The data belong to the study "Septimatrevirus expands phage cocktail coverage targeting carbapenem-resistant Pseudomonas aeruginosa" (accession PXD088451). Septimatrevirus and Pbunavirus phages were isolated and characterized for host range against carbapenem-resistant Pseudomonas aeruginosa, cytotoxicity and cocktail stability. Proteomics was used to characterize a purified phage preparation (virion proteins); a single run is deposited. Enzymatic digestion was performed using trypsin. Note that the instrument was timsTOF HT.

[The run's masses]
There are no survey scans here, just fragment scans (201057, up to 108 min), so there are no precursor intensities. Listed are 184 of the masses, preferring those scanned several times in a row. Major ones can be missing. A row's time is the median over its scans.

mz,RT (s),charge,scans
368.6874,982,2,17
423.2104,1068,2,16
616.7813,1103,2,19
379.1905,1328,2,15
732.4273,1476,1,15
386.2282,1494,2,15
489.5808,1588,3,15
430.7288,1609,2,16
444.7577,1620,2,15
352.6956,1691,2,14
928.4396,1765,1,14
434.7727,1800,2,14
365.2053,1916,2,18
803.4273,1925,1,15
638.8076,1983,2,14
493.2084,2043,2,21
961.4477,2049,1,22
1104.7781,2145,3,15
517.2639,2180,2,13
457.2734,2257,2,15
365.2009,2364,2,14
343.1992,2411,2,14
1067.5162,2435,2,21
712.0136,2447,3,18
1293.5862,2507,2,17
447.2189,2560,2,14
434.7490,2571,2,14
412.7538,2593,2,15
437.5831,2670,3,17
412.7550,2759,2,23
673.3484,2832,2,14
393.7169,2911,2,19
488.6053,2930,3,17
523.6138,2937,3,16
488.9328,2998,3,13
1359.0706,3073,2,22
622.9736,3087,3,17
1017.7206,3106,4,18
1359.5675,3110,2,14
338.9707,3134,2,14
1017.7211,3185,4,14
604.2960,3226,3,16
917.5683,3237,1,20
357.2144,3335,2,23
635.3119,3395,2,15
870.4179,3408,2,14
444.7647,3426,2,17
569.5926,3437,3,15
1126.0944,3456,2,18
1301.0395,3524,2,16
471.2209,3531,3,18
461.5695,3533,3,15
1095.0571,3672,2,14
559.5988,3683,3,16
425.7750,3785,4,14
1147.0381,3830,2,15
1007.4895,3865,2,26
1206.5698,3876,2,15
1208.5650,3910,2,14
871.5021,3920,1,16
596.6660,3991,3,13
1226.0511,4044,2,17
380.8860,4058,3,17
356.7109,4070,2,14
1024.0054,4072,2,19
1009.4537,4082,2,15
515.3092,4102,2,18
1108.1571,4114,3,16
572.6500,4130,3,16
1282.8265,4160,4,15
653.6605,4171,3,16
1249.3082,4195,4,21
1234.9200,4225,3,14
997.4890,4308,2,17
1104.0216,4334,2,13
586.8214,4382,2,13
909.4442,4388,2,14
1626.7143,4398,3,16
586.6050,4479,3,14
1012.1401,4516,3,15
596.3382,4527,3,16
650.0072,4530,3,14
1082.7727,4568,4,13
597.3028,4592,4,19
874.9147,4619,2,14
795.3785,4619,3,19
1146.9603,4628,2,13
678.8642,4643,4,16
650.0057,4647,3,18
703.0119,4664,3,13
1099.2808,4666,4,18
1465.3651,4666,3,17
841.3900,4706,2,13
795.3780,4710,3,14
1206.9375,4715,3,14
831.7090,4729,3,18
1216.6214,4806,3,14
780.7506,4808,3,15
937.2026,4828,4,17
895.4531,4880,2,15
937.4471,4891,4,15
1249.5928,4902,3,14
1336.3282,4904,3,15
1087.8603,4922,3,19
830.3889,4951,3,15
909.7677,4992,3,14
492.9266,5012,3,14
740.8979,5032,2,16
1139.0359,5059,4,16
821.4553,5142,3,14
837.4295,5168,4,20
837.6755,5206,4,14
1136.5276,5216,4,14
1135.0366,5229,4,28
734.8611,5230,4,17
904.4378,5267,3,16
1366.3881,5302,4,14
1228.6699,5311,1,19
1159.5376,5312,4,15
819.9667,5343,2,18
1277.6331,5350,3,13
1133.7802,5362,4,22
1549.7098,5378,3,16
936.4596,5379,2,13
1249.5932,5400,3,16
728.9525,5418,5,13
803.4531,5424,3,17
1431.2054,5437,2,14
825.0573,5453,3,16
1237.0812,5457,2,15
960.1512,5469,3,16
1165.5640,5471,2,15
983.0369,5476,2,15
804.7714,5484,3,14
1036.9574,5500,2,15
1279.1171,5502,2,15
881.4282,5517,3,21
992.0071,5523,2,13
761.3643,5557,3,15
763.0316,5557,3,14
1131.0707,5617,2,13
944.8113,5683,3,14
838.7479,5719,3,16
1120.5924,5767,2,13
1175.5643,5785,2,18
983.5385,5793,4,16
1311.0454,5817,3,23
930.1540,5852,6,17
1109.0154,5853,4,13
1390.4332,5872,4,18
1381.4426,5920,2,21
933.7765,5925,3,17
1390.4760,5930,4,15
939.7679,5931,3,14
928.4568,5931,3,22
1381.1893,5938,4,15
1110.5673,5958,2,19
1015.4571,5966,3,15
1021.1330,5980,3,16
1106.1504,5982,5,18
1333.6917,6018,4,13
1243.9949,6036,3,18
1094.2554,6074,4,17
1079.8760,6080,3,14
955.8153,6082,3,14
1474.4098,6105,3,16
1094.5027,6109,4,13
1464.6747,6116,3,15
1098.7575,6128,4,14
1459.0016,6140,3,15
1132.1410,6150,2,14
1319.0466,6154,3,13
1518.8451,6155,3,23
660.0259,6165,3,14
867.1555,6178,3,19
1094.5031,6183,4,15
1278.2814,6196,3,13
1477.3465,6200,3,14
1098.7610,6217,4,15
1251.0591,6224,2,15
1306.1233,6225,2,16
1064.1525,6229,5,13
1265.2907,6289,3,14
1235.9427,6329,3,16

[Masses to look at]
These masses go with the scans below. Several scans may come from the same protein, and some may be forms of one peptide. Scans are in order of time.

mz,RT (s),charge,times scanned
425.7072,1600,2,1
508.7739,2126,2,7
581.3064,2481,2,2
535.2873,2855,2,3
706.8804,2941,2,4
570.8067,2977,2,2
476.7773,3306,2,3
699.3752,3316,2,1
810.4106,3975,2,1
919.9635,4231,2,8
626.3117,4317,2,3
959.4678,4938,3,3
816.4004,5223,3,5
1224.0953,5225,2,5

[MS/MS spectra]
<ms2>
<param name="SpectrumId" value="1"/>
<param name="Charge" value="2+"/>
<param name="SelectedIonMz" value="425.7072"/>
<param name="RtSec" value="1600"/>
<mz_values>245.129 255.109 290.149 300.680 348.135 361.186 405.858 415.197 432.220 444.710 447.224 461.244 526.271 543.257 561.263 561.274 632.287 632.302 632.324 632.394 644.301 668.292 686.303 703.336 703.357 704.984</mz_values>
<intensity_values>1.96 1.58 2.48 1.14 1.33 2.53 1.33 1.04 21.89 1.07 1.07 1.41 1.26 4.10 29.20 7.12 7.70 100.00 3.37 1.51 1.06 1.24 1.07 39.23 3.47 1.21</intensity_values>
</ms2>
Annotation: y3 361.186; y4 432.220; y6 632.302; y7 703.336; b3 290.149; b6 561.263; y4-NH3 415.197; y7-NH3 686.303; b6-H2O 543.257
Proposed sequence: FAAEAADR
Probability: 0.99

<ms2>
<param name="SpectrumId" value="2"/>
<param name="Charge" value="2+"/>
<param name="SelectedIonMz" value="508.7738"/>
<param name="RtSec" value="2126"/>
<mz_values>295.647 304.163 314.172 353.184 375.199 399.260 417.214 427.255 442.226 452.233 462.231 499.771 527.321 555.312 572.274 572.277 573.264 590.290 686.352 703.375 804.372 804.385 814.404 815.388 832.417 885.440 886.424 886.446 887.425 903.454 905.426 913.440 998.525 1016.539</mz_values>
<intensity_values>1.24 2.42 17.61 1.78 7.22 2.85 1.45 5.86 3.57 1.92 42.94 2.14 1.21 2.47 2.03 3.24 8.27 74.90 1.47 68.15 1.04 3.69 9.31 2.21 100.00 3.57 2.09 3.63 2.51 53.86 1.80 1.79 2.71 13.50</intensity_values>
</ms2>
Annotation: y2 304.163; y3 375.199; y4 462.231; y5 590.290; y5^2+ 295.647; y6 703.375; y7 832.417; y8 903.454; y8^2+ 452.233; b3 314.172; b4 427.255; b5 555.312; y5-H2O 572.277; y5-NH3 573.264; y6-NH3 686.352; y7-H2O 814.404; y7-NH3 815.388; y8-H2O 885.440; y8-NH3 886.424; a4 399.260; a5 527.321; precursor-H2O^2+ 499.771; precursor 1016.539; y8-H2O isotope 886.446
Proposed sequence: LAELQSAER
Probability: 0.99

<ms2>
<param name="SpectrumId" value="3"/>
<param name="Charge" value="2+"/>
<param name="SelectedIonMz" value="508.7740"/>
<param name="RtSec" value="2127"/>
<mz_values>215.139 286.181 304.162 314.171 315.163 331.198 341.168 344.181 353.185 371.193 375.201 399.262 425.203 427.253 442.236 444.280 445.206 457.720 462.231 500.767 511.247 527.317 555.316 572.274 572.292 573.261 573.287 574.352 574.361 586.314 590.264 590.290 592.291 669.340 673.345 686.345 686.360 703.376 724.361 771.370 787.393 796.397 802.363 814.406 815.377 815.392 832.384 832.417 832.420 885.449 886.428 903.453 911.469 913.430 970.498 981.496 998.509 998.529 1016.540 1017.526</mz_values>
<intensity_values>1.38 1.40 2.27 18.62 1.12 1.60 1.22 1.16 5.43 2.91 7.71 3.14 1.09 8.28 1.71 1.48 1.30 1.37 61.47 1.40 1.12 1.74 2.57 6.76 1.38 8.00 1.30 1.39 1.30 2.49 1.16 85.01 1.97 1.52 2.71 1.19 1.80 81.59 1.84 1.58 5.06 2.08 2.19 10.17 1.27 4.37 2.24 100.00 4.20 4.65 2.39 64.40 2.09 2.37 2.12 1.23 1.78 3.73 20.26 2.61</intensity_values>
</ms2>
Same precursor as scan 2 and at about the same time. Shared peaks include scan 2's b5, y2, y3, y4, y5, y6, y7 and y8.
Annotation: y2 304.162; y3 375.201; y4 462.231; y5 590.290; y6 703.376; y7 832.417; y8 903.453; b3 314.171; b4 427.253; b5 555.316; y4-NH3 445.206; y5-H2O 572.274; y5-NH3 573.261; y6-NH3 686.345; y7-H2O 814.406; y7-NH3 815.392; y8-H2O 885.449; y8-NH3 886.428; a3 286.181; a4 399.262; a5 527.317; precursor 1016.540; internal ELQ-H2O 353.185; internal ELQ 371.193
Proposed sequence: LAELQSAER
Probability: 0.99

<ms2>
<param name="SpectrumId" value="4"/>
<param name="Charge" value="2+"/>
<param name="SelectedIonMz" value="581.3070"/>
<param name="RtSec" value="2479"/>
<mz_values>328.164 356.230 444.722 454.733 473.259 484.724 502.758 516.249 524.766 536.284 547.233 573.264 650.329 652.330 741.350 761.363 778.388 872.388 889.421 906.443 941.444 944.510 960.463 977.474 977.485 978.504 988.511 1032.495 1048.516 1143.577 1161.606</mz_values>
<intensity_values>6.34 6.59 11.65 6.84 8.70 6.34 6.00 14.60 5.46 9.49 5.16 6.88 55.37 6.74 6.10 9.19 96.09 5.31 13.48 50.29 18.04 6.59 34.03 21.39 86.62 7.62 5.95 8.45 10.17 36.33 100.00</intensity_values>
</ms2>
Annotation: y4 536.284; y5 650.329; y6 778.388; y7 906.443; y8 977.485; y9 1048.516; y9^2+ 524.766; b7 741.350; y6-NH3 761.363; y7-NH3 889.421; y7-H2O^2+ 444.722; y8-NH3 960.463; y9-NH3^2+ 516.249; precursor 1161.606; internal AQQ 328.164
Proposed sequence: LAAQQNDFVR
Probability: 0.99

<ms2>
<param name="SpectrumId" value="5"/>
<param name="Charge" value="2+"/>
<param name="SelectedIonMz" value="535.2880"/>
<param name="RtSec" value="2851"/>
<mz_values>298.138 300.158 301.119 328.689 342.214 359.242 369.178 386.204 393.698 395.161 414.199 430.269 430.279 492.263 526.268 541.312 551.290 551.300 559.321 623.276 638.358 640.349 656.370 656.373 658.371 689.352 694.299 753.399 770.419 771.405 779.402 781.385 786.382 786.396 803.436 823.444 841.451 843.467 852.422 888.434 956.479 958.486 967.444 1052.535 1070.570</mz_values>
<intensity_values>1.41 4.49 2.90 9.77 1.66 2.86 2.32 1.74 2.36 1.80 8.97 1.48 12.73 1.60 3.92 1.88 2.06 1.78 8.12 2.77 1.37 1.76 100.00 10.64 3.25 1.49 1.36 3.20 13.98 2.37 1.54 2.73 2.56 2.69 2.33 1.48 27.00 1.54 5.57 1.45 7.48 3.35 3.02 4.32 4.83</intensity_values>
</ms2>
Annotation: y3 359.242; y4 430.279; y5 559.321; y6 656.373; y6^2+ 328.689; y7 770.419; y8 841.451; y9 956.479; b3 300.158; b4 414.199; y3-NH3 342.214; y5-H2O 541.312; y6-H2O 638.358; y7-NH3 753.399; y8-H2O 823.444; b6-NH3 623.276; b7-NH3 694.299; a4 386.204; internal PEA 298.138
Proposed sequence: LDANPEALAR
Probability: 0.99

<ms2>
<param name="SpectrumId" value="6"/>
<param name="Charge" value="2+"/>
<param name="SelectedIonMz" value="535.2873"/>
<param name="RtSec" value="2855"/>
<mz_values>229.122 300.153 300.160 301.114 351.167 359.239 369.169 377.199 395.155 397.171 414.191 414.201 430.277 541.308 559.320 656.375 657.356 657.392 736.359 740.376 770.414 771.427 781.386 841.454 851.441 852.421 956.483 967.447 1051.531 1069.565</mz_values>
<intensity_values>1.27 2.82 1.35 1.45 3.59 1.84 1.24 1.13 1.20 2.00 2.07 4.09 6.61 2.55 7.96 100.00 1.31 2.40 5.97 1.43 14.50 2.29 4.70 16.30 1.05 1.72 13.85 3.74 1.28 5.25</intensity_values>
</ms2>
Same precursor as scan 5 and at about the same time. Shared peaks include that scan's b4, y3, y4, y5, y6, y7, y8 and y9.
Annotation: y3 359.239; y4 430.277; y5 559.320; y6 656.375; y7 770.414; y8 841.454; y9 956.483; b2 229.122; b3 300.153; b4 414.201; y5-H2O 541.308; y7-NH3^2+ 377.199; b4-NH3 397.171; precursor 1069.565; internal DAN 301.114
Proposed sequence: LDANPEALAR
Probability: 0.99

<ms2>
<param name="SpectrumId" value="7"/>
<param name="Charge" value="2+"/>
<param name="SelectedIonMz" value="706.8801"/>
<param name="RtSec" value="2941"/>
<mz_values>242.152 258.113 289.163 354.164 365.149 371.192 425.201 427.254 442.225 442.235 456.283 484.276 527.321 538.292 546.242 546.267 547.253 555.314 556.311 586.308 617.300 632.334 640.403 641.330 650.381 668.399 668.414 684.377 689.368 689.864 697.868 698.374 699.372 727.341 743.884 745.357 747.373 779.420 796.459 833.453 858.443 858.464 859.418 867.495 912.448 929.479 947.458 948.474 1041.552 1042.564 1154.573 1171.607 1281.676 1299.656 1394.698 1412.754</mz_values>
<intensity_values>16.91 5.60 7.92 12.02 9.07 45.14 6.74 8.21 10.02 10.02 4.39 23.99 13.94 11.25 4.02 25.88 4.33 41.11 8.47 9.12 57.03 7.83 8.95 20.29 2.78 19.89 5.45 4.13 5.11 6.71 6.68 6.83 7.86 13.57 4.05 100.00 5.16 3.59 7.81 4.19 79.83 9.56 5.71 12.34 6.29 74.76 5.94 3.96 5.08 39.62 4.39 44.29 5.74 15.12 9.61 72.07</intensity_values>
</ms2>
Annotation: y2 289.163; y4 546.267; y5 617.300; y6 745.357; y7 858.443; y8 929.479; y9 1042.564; y10 1171.607; y10^2+ 586.308; y11 1299.656; b2 242.152; b3 371.192; b4 484.276; b5 555.314; b6 668.399; b7 796.459; b8 867.495; y6-H2O 727.341; y8-NH3 912.448; y10-NH3 1154.573; y11-H2O^2+ 641.330; b3-NH3 354.164; b5-NH3 538.292; b6-H2O 650.381; a4 456.283; a5 527.321; a6 640.403; precursor-H2O^2+ 697.868; precursor-NH3^2+ 698.374; precursor 1412.754; internal ELAI 427.254
Proposed sequence: LQELAIQAEQNR
Probability: 0.99

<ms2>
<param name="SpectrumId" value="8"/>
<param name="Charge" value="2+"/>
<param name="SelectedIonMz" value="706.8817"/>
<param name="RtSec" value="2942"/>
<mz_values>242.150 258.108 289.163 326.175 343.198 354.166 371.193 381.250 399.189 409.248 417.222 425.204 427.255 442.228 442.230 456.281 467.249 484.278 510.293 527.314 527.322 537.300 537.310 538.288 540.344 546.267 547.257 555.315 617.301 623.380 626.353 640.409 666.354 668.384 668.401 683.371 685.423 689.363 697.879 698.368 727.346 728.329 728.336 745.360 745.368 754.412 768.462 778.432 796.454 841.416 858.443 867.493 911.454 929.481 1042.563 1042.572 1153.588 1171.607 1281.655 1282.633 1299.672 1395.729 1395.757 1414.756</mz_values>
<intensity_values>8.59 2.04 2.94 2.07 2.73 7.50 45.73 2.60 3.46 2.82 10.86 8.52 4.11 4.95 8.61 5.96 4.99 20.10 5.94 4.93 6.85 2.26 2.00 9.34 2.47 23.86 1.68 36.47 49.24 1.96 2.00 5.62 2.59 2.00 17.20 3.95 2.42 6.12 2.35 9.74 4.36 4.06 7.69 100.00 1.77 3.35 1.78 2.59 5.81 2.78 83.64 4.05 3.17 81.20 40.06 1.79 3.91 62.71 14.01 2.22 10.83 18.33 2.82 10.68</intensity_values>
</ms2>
The same precursor as scan 7 and at about the same time. Shared peaks include scan 7's y4, y5, y6, y7, y8, y9, y10 and y11.
Annotation: y2 289.163; y3 417.222; y4 546.267; y5 617.301; y6 745.360; y7 858.443; y8 929.481; y9 1042.563; y10 1171.607; y11 1299.672; b2 242.150; b3 371.193; b4 484.278; b5 555.315; b6 668.401; b7 796.454; b8 867.493; y6-H2O 727.346; y6-NH3 728.329; y7-NH3 841.416; y10-H2O 1153.588; y11-H2O 1281.655; y11-NH3 1282.633; b3-NH3 354.166; b4-NH3 467.249; b5-H2O 537.300; b5-NH3 538.288; a3 343.198; a4 456.281; a5 527.322; a7 768.462; precursor-H2O^2+ 697.879; precursor-NH3^2+ 698.368; internal QE 258.108; internal ELAI 427.255; internal QELA 442.230
Proposed sequence: LQELAIQAEQNR
Probability: 0.99

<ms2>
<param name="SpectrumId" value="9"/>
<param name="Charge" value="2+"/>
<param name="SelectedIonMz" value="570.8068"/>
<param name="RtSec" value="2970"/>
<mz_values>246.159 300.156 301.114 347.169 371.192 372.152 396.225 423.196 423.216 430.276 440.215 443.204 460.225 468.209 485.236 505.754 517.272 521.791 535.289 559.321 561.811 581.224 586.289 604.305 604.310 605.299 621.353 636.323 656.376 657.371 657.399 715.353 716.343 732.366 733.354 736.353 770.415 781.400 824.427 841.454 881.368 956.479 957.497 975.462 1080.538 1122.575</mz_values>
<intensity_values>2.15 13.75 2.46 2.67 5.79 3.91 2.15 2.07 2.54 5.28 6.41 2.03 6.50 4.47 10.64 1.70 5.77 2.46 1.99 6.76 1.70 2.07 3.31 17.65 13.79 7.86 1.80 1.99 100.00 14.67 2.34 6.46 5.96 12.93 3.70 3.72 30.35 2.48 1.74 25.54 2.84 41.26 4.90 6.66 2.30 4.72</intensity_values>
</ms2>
Against scan 5, the neutral mass is about 71.04 Da heavier. The peaks in common include that scan's y4, y5, y6, y7, y8 and y9. Shifted by that mass: scan 5's b3 to 371.192 (b4 here), b4 to 485.236 (b5 here).
Annotation: y2 246.159; y4 430.276; y5 559.321; y6 656.376; y7 770.415; y8 841.454; y9 956.479; y10^2+ 535.289; b3 300.156; b4 371.192; b5 485.236; y8-NH3 824.427; b5-NH3 468.209; internal DAN 301.114
Proposed sequence: ALDANPEALAR
Probability: 0.99

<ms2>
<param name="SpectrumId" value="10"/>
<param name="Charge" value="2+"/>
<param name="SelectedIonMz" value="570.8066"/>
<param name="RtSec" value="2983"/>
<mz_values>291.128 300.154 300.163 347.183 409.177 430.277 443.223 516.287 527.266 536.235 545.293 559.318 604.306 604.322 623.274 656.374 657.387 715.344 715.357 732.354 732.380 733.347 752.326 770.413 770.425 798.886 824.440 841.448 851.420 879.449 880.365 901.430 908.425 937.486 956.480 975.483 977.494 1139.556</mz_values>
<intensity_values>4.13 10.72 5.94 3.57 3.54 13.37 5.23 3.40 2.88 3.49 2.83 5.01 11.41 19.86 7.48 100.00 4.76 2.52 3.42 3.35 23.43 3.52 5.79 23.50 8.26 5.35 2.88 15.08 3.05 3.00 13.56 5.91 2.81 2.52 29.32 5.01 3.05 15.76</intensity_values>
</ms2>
Same precursor as scan 9 and at about the same time. Shared peaks include that scan's b3, y4, y5, y6, y7, y8 and y9.
Annotation: y4 430.277; y5 559.318; y6 656.374; y7 770.413; y8 841.448; y9 956.480; b3 300.154
Proposed sequence: ALDANPEALAR
Probability: 0.99

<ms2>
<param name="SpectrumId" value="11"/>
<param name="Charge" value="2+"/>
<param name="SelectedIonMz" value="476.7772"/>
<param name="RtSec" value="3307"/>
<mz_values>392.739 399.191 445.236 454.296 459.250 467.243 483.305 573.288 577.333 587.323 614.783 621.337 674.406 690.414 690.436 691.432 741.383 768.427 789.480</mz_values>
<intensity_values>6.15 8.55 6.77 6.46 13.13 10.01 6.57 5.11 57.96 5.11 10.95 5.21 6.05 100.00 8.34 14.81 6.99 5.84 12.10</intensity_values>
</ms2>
Annotation: y5 577.333; y6 690.414; y7 789.480; y4-NH3 459.250
Proposed sequence: YVLTLSTR
Probability: 0.80
Not ruled out: other (confidence 0.20)

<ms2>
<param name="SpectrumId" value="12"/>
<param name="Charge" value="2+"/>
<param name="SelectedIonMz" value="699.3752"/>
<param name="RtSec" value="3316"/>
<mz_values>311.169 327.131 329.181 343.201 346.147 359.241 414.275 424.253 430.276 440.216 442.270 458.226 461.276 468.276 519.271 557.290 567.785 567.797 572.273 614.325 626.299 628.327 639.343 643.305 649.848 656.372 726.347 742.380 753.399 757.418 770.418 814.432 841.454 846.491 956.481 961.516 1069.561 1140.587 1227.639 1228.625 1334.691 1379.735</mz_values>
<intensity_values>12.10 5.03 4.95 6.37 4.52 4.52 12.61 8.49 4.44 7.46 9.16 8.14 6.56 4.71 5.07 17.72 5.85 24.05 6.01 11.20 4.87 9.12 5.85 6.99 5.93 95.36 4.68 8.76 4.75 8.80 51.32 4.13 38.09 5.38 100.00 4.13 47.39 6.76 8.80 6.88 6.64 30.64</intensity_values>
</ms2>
Compared with scan 9, the neutral mass is about 257.14 Da heavier. The peaks in common include that scan's y4, y6, y7, y8 and y9. Moved by the same mass: that scan's b3 to 557.290 (b6 here), b4 to 628.327 (b7 here), b5 to 742.380 (b8 here).
Annotation: y3 359.241; y4 430.276; y6 656.372; y7 770.418; y8 841.454; y9 956.481; y10 1069.561; y11 1140.587; y12 1227.639; y12^2+ 614.325; y13^2+ 649.848; b4 329.181; b5 442.270; b6 557.290; b7 628.327; b8 742.380; y6-NH3 639.343; y7-NH3 753.399; b4-H2O 311.169; b5-H2O 424.253; a5 414.275; internal ASAL 343.201
Proposed sequence: VASALDANPEALAR
Probability: 0.99

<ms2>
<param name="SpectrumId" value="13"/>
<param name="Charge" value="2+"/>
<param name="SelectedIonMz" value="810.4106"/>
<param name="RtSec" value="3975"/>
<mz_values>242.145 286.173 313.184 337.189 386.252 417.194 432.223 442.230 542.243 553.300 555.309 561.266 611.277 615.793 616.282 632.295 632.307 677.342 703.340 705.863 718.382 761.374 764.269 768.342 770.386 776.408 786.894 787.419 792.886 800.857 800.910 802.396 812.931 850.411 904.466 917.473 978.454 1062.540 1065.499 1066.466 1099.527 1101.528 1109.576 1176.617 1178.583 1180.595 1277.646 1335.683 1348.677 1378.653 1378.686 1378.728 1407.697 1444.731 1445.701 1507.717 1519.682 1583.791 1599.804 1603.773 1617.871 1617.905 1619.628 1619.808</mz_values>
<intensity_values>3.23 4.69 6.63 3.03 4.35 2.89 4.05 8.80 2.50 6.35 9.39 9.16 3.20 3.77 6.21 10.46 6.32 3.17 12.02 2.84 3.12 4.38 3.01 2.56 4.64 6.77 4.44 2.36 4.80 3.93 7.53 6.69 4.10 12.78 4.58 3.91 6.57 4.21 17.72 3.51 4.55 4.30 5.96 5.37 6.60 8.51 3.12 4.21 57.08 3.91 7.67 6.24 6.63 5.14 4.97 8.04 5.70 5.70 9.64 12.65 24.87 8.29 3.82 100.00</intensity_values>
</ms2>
Compared with scan 1, the neutral mass is about 769.41 Da heavier. The peaks in common include that scan's y4, y6 and y7.
Annotation: y4 432.223; y5 561.266; y6 632.295; y7 703.340; y8 850.411; y9 978.454; y10 1065.499; y11 1178.583; y13 1378.653; b3 313.184; b4 442.230; b5 555.309; b8 917.473; b14 1445.701; y8-NH3^2+ 417.194; precursor 1619.808
Proposed sequence: LQAELSQFAAEAADR
Probability: 0.99

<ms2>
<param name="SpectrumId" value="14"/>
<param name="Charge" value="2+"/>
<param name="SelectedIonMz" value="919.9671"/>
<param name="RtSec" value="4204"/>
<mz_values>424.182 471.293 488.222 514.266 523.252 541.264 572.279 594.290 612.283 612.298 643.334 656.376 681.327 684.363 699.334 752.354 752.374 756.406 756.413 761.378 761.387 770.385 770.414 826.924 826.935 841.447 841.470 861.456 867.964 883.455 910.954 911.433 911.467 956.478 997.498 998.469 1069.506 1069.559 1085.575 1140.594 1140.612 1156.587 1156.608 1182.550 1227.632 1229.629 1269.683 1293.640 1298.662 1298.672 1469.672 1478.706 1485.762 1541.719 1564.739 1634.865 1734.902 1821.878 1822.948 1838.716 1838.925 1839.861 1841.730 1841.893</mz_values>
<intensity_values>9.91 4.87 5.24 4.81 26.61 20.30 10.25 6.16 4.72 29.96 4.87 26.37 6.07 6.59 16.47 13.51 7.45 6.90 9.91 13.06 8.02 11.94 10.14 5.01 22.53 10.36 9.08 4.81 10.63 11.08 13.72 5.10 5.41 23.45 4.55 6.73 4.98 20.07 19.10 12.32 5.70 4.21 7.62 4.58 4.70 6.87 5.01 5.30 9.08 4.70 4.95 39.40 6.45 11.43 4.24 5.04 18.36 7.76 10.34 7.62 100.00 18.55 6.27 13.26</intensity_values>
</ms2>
Compared with scan 12, this peptide measures about 441.18 Da heavier. The peaks in common include scan 12's y6, y7, y8, y9, y10, y11 and y12. Moved by the same mass: that scan's b5 to 883.455 (b10 here), b6 to 998.469 (b11 here), b7 to 1069.506 (b12 here).
Annotation: y6 656.376; y7 770.414; y8 841.447; y9 956.478; y10 1069.559; y11 1140.594; y12 1227.632; y13 1298.672; y17^2+ 826.935; b6 541.264; b7 612.298; b8 699.334; b10 883.455; b11 998.469; b12 1069.506; y17-H2O 1634.865; b5-H2O 424.182; b6-H2O 523.252; b7-H2O 594.290; b8-H2O 681.327; b9-H2O 752.354; precursor-H2O^2+ 910.954; precursor-NH3^2+ 911.467; precursor 1838.925
Proposed sequence: ADPASVASALDANPEALAR
Probability: 0.99

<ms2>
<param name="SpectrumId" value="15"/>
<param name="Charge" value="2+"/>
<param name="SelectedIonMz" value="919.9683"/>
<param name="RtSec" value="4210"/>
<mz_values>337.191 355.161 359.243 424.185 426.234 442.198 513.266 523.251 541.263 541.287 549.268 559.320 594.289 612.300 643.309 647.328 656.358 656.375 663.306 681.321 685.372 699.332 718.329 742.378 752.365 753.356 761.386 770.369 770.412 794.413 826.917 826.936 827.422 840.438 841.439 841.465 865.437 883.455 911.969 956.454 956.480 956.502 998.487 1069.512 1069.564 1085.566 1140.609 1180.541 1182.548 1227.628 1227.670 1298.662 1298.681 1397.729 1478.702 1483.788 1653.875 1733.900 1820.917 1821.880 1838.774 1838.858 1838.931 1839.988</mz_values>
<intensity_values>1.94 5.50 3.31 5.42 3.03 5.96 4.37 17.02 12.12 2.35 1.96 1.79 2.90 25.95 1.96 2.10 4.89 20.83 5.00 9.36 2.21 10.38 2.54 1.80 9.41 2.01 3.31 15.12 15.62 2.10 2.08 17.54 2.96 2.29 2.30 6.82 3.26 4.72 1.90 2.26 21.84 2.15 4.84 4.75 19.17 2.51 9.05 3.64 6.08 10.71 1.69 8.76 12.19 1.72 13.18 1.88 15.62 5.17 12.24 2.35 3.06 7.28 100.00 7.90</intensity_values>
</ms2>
Same precursor as scan 14 and at about the same time. Shared peaks include that scan's y7, y8, y9, y10, y11, y12, y13 and y17^2+.
Annotation: y3 359.243; y5 559.320; y6 656.375; y7 770.412; y8 841.465; y9 956.480; y10 1069.564; y11 1140.609; y12 1227.628; y13 1298.662; y14 1397.729; y17^2+ 826.936; b4 355.161; b5 442.198; b6 541.263; b7 612.300; b8 699.332; b9 770.369; b10 883.455; b11 998.487; b12 1069.512; b5-H2O 424.185; b6-H2O 523.251; b7-H2O 594.289; b8-H2O 681.321; b9-H2O 752.365; b10-H2O 865.437; a6 513.266; a9 742.378; precursor 1838.931; internal PASVA 426.234
Proposed sequence: ADPASVASALDANPEALAR
Probability: 0.99

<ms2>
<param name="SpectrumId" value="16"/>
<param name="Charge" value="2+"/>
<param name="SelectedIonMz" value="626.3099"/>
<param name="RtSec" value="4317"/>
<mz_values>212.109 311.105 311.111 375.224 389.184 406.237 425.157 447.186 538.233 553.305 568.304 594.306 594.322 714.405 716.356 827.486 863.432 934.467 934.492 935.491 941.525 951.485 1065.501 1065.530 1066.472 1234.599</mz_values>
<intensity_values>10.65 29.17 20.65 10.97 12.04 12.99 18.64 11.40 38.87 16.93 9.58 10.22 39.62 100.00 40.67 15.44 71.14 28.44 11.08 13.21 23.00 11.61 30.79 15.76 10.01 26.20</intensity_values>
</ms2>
Annotation: y4 406.237; y5 553.305; y6 716.356; y7 863.432; y8 934.467; y9 1065.501; b4 389.184
Proposed sequence: SVMAFYFGTTK
Probability: 0.99
Another precursor seems to contribute: M[Oxidation]YNIPELDIK (2+), giving b2 311.105; y3 375.224; b4 538.233; y6 714.405; y7 827.486; y8 941.525

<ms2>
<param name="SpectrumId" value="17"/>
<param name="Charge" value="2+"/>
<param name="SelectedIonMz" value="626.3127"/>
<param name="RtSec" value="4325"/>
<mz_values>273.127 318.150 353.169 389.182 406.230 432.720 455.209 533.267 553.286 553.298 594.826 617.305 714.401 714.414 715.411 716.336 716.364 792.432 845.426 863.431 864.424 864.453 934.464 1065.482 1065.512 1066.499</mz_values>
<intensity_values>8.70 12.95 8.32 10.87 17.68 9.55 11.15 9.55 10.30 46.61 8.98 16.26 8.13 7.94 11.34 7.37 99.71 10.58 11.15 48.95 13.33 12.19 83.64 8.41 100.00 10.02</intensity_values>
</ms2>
Same precursor as scan 16 and at about the same time. Shared peaks include that scan's b4, y4, y5, y6, y7, y8 and y9.
Annotation: y4 406.230; y5 553.298; y6 716.364; y7 863.431; y8 934.464; y9 1065.512; y9^2+ 533.267; b3 318.150; b4 389.182; y7-H2O 845.426; precursor-H2O^2+ 617.305
Proposed sequence: SVMAFYFGTTK
Probability: 0.99

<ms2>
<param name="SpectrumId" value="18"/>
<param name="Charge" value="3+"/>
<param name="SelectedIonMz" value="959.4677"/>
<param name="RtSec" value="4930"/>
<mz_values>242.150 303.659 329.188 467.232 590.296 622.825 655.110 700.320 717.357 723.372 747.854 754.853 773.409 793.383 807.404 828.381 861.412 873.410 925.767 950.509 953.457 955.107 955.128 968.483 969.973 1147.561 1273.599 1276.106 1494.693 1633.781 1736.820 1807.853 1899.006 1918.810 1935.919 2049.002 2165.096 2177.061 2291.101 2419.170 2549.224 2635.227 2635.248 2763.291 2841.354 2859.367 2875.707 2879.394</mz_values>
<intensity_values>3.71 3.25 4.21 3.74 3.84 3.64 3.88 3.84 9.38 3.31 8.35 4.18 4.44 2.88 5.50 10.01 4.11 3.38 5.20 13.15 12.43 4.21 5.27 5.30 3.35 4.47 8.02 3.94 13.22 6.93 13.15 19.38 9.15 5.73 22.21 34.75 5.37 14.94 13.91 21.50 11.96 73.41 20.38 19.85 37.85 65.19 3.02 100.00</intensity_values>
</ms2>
Annotation: y8 861.412; y14 1494.693; y14^2+ 747.854; y16 1736.820; y17 1807.853; y18 1935.919; y19 2049.002; y20 2177.061; y21 2291.101; y22 2419.170; y24 2635.227; y25 2763.291; b2 242.150; b6 700.320; b7 828.381; precursor-H2O^3+ 953.457
Proposed sequence: LQSEQNQLQAELSQFAAEAADRDSAR
Probability: 0.90

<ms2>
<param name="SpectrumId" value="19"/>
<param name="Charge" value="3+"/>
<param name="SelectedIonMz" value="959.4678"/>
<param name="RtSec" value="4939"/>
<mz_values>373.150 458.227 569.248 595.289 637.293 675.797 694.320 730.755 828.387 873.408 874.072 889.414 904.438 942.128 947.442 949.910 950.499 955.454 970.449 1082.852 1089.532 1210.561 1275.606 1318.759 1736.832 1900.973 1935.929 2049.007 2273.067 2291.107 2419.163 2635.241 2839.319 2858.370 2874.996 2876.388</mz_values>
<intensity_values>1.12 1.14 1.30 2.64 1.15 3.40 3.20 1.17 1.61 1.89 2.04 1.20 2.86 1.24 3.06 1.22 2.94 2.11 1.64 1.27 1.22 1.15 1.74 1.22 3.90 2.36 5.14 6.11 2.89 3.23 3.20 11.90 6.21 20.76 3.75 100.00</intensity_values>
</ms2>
The same precursor as scan 18 and at about the same time. Recurring here: scan 18's b7, y16, y18, y19, y21, y22 and y24.
Annotation: y16 1736.832; y17^2+ 904.438; y18 1935.929; y19 2049.007; y21 2291.107; y22 2419.163; y24 2635.241; b4 458.227; b7 828.387; b21 2273.067; precursor 2876.388
Proposed sequence: LQSEQNQLQAELSQFAAEAADRDSAR
Probability: 0.90

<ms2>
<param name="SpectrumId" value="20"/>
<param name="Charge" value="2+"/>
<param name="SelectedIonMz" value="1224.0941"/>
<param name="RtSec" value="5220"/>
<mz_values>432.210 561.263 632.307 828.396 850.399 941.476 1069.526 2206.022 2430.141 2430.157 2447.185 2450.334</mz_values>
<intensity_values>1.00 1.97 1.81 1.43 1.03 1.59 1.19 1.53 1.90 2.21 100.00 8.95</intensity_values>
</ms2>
Relative to scan 13, this peptide measures about 827.37 Da heavier. Recurring here: scan 13's y5, y6 and y8. Moved by the same mass: that scan's y13 to 2206.022 (y20 here).
Annotation: y5 561.263; y6 632.307; y8 850.399; y20 2206.022; b7 828.396; b8 941.476; b9 1069.526; precursor 2447.185
Proposed sequence: LQSEQNQLQAELSQFAAEAADR
Probability: 0.90

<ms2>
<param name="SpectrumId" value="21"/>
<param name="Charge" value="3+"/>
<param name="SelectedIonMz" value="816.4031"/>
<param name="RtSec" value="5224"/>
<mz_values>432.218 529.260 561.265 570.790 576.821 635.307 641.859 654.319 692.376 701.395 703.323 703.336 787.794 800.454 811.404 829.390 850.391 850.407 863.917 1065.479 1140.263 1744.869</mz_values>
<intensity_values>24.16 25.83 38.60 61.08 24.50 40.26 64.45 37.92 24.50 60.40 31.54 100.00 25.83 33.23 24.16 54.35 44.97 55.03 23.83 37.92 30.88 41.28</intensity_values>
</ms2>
Compared with scan 13, this peptide measures about 827.38 Da heavier. Shared peaks include scan 13's y4, y5, y7, y8 and y10. Shifted by that mass: scan 13's b8 to 1744.869 (b15 here).
Annotation: y4 432.218; y5 561.265; y7 703.336; y8 850.407; y10 1065.479; y12^2+ 654.319; b15 1744.869
Proposed sequence: LQSEQNQLQAELSQFAAEAADR
Probability: 0.90

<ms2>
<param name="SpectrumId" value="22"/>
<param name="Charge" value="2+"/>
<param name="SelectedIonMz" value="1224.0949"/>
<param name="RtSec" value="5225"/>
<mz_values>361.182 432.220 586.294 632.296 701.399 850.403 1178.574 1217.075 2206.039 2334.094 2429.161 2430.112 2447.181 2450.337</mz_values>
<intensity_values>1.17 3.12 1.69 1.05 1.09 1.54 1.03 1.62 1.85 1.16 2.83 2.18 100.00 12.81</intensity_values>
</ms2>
The same precursor as scan 20 and at about the same time. Recurring here: that scan's y6, y8 and y20.
Annotation: y3 361.182; y4 432.220; y6 632.296; y8 850.403; y11 1178.574; y20 2206.039; y21 2334.094; precursor 2447.181
Proposed sequence: LQSEQNQLQAELSQFAAEAADR
Probability: 0.90

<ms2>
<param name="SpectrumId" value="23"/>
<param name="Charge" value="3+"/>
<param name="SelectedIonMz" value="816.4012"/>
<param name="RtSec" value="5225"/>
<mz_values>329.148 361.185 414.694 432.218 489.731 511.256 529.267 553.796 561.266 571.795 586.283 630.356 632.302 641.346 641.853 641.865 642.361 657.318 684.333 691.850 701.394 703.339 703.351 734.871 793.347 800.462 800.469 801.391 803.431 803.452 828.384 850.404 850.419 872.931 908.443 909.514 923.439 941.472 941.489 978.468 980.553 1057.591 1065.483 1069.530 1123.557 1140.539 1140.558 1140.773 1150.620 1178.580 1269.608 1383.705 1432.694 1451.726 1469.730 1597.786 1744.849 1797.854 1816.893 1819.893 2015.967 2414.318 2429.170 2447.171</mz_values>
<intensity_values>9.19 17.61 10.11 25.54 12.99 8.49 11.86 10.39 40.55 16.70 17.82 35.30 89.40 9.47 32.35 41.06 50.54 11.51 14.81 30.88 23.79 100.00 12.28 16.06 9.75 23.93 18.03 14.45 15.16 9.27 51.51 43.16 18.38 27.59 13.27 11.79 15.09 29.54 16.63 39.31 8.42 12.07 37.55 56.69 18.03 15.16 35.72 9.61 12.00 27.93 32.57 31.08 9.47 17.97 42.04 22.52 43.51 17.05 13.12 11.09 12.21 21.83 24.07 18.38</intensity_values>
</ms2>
Same precursor as scan 21 and at about the same time. Recurring here: that scan's b15, y4, y5, y7, y8 and y10.
Annotation: y3 361.185; y4 432.218; y5 561.266; y6 632.302; y7 703.339; y8 850.404; y9 978.468; y9^2+ 489.731; y10 1065.483; y11 1178.580; b5 586.283; b7 828.384; b8 941.472; b9 1069.530; b10 1140.558; b11 1269.608; b13 1469.730; b14 1597.786; b15 1744.849; b18 2015.967; y15-H2O^2+ 801.391; b10-NH3 1123.557; b13-H2O 1451.726; b16-H2O 1797.854; precursor 2447.171; internal QAE 329.148
Proposed sequence: LQSEQNQLQAELSQFAAEAADR
Probability: 0.99

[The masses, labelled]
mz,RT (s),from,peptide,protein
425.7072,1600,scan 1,FAAEAADR,Holin (A0A6M4B9V0)
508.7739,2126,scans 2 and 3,LAELQSAER,Holin (A0A6M4B9V0)
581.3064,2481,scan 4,LAAQQNDFVR,Holin (A0A6M4B9V0)
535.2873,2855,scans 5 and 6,LDANPEALAR,Holin (A0A6M4B9V0)
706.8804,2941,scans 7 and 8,LQELAIQAEQNR,Holin (A0A6M4B9V0)
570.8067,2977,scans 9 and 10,ALDANPEALAR,Holin (A0A6M4B9V0)
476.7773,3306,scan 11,YVLTLSTR (uncertain),-
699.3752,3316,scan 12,VASALDANPEALAR,Holin (A0A6M4B9V0)
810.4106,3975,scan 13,LQAELSQFAAEAADR,Holin (A0A6M4B9V0)
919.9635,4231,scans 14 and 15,ADPASVASALDANPEALAR,Holin (A0A6M4B9V0)
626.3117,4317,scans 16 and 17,SVMAFYFGTTK,Holin (A0A6M4B9V0)
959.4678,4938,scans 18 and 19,LQSEQNQLQAELSQFAAEAADRDSAR,Holin (A0A6M4B9V0)
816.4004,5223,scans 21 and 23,LQSEQNQLQAELSQFAAEAADR,Holin (A0A6M4B9V0)
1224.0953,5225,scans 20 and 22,LQSEQNQLQAELSQFAAEAADR,Holin (A0A6M4B9V0)

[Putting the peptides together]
- Scans 1, 2, 3, 4, 5, 6, 7, 8, 9, 10, 12, 13, 14, 15, 16, 17, 18, 19, 20, 21, 22 and 23: 12 peptides of Holin (A0A6M4B9V0, Pseudomonas phage Epa15). These scans cover residues 41-68, 71-108, 110-119 and 167-177 of its 201 residues.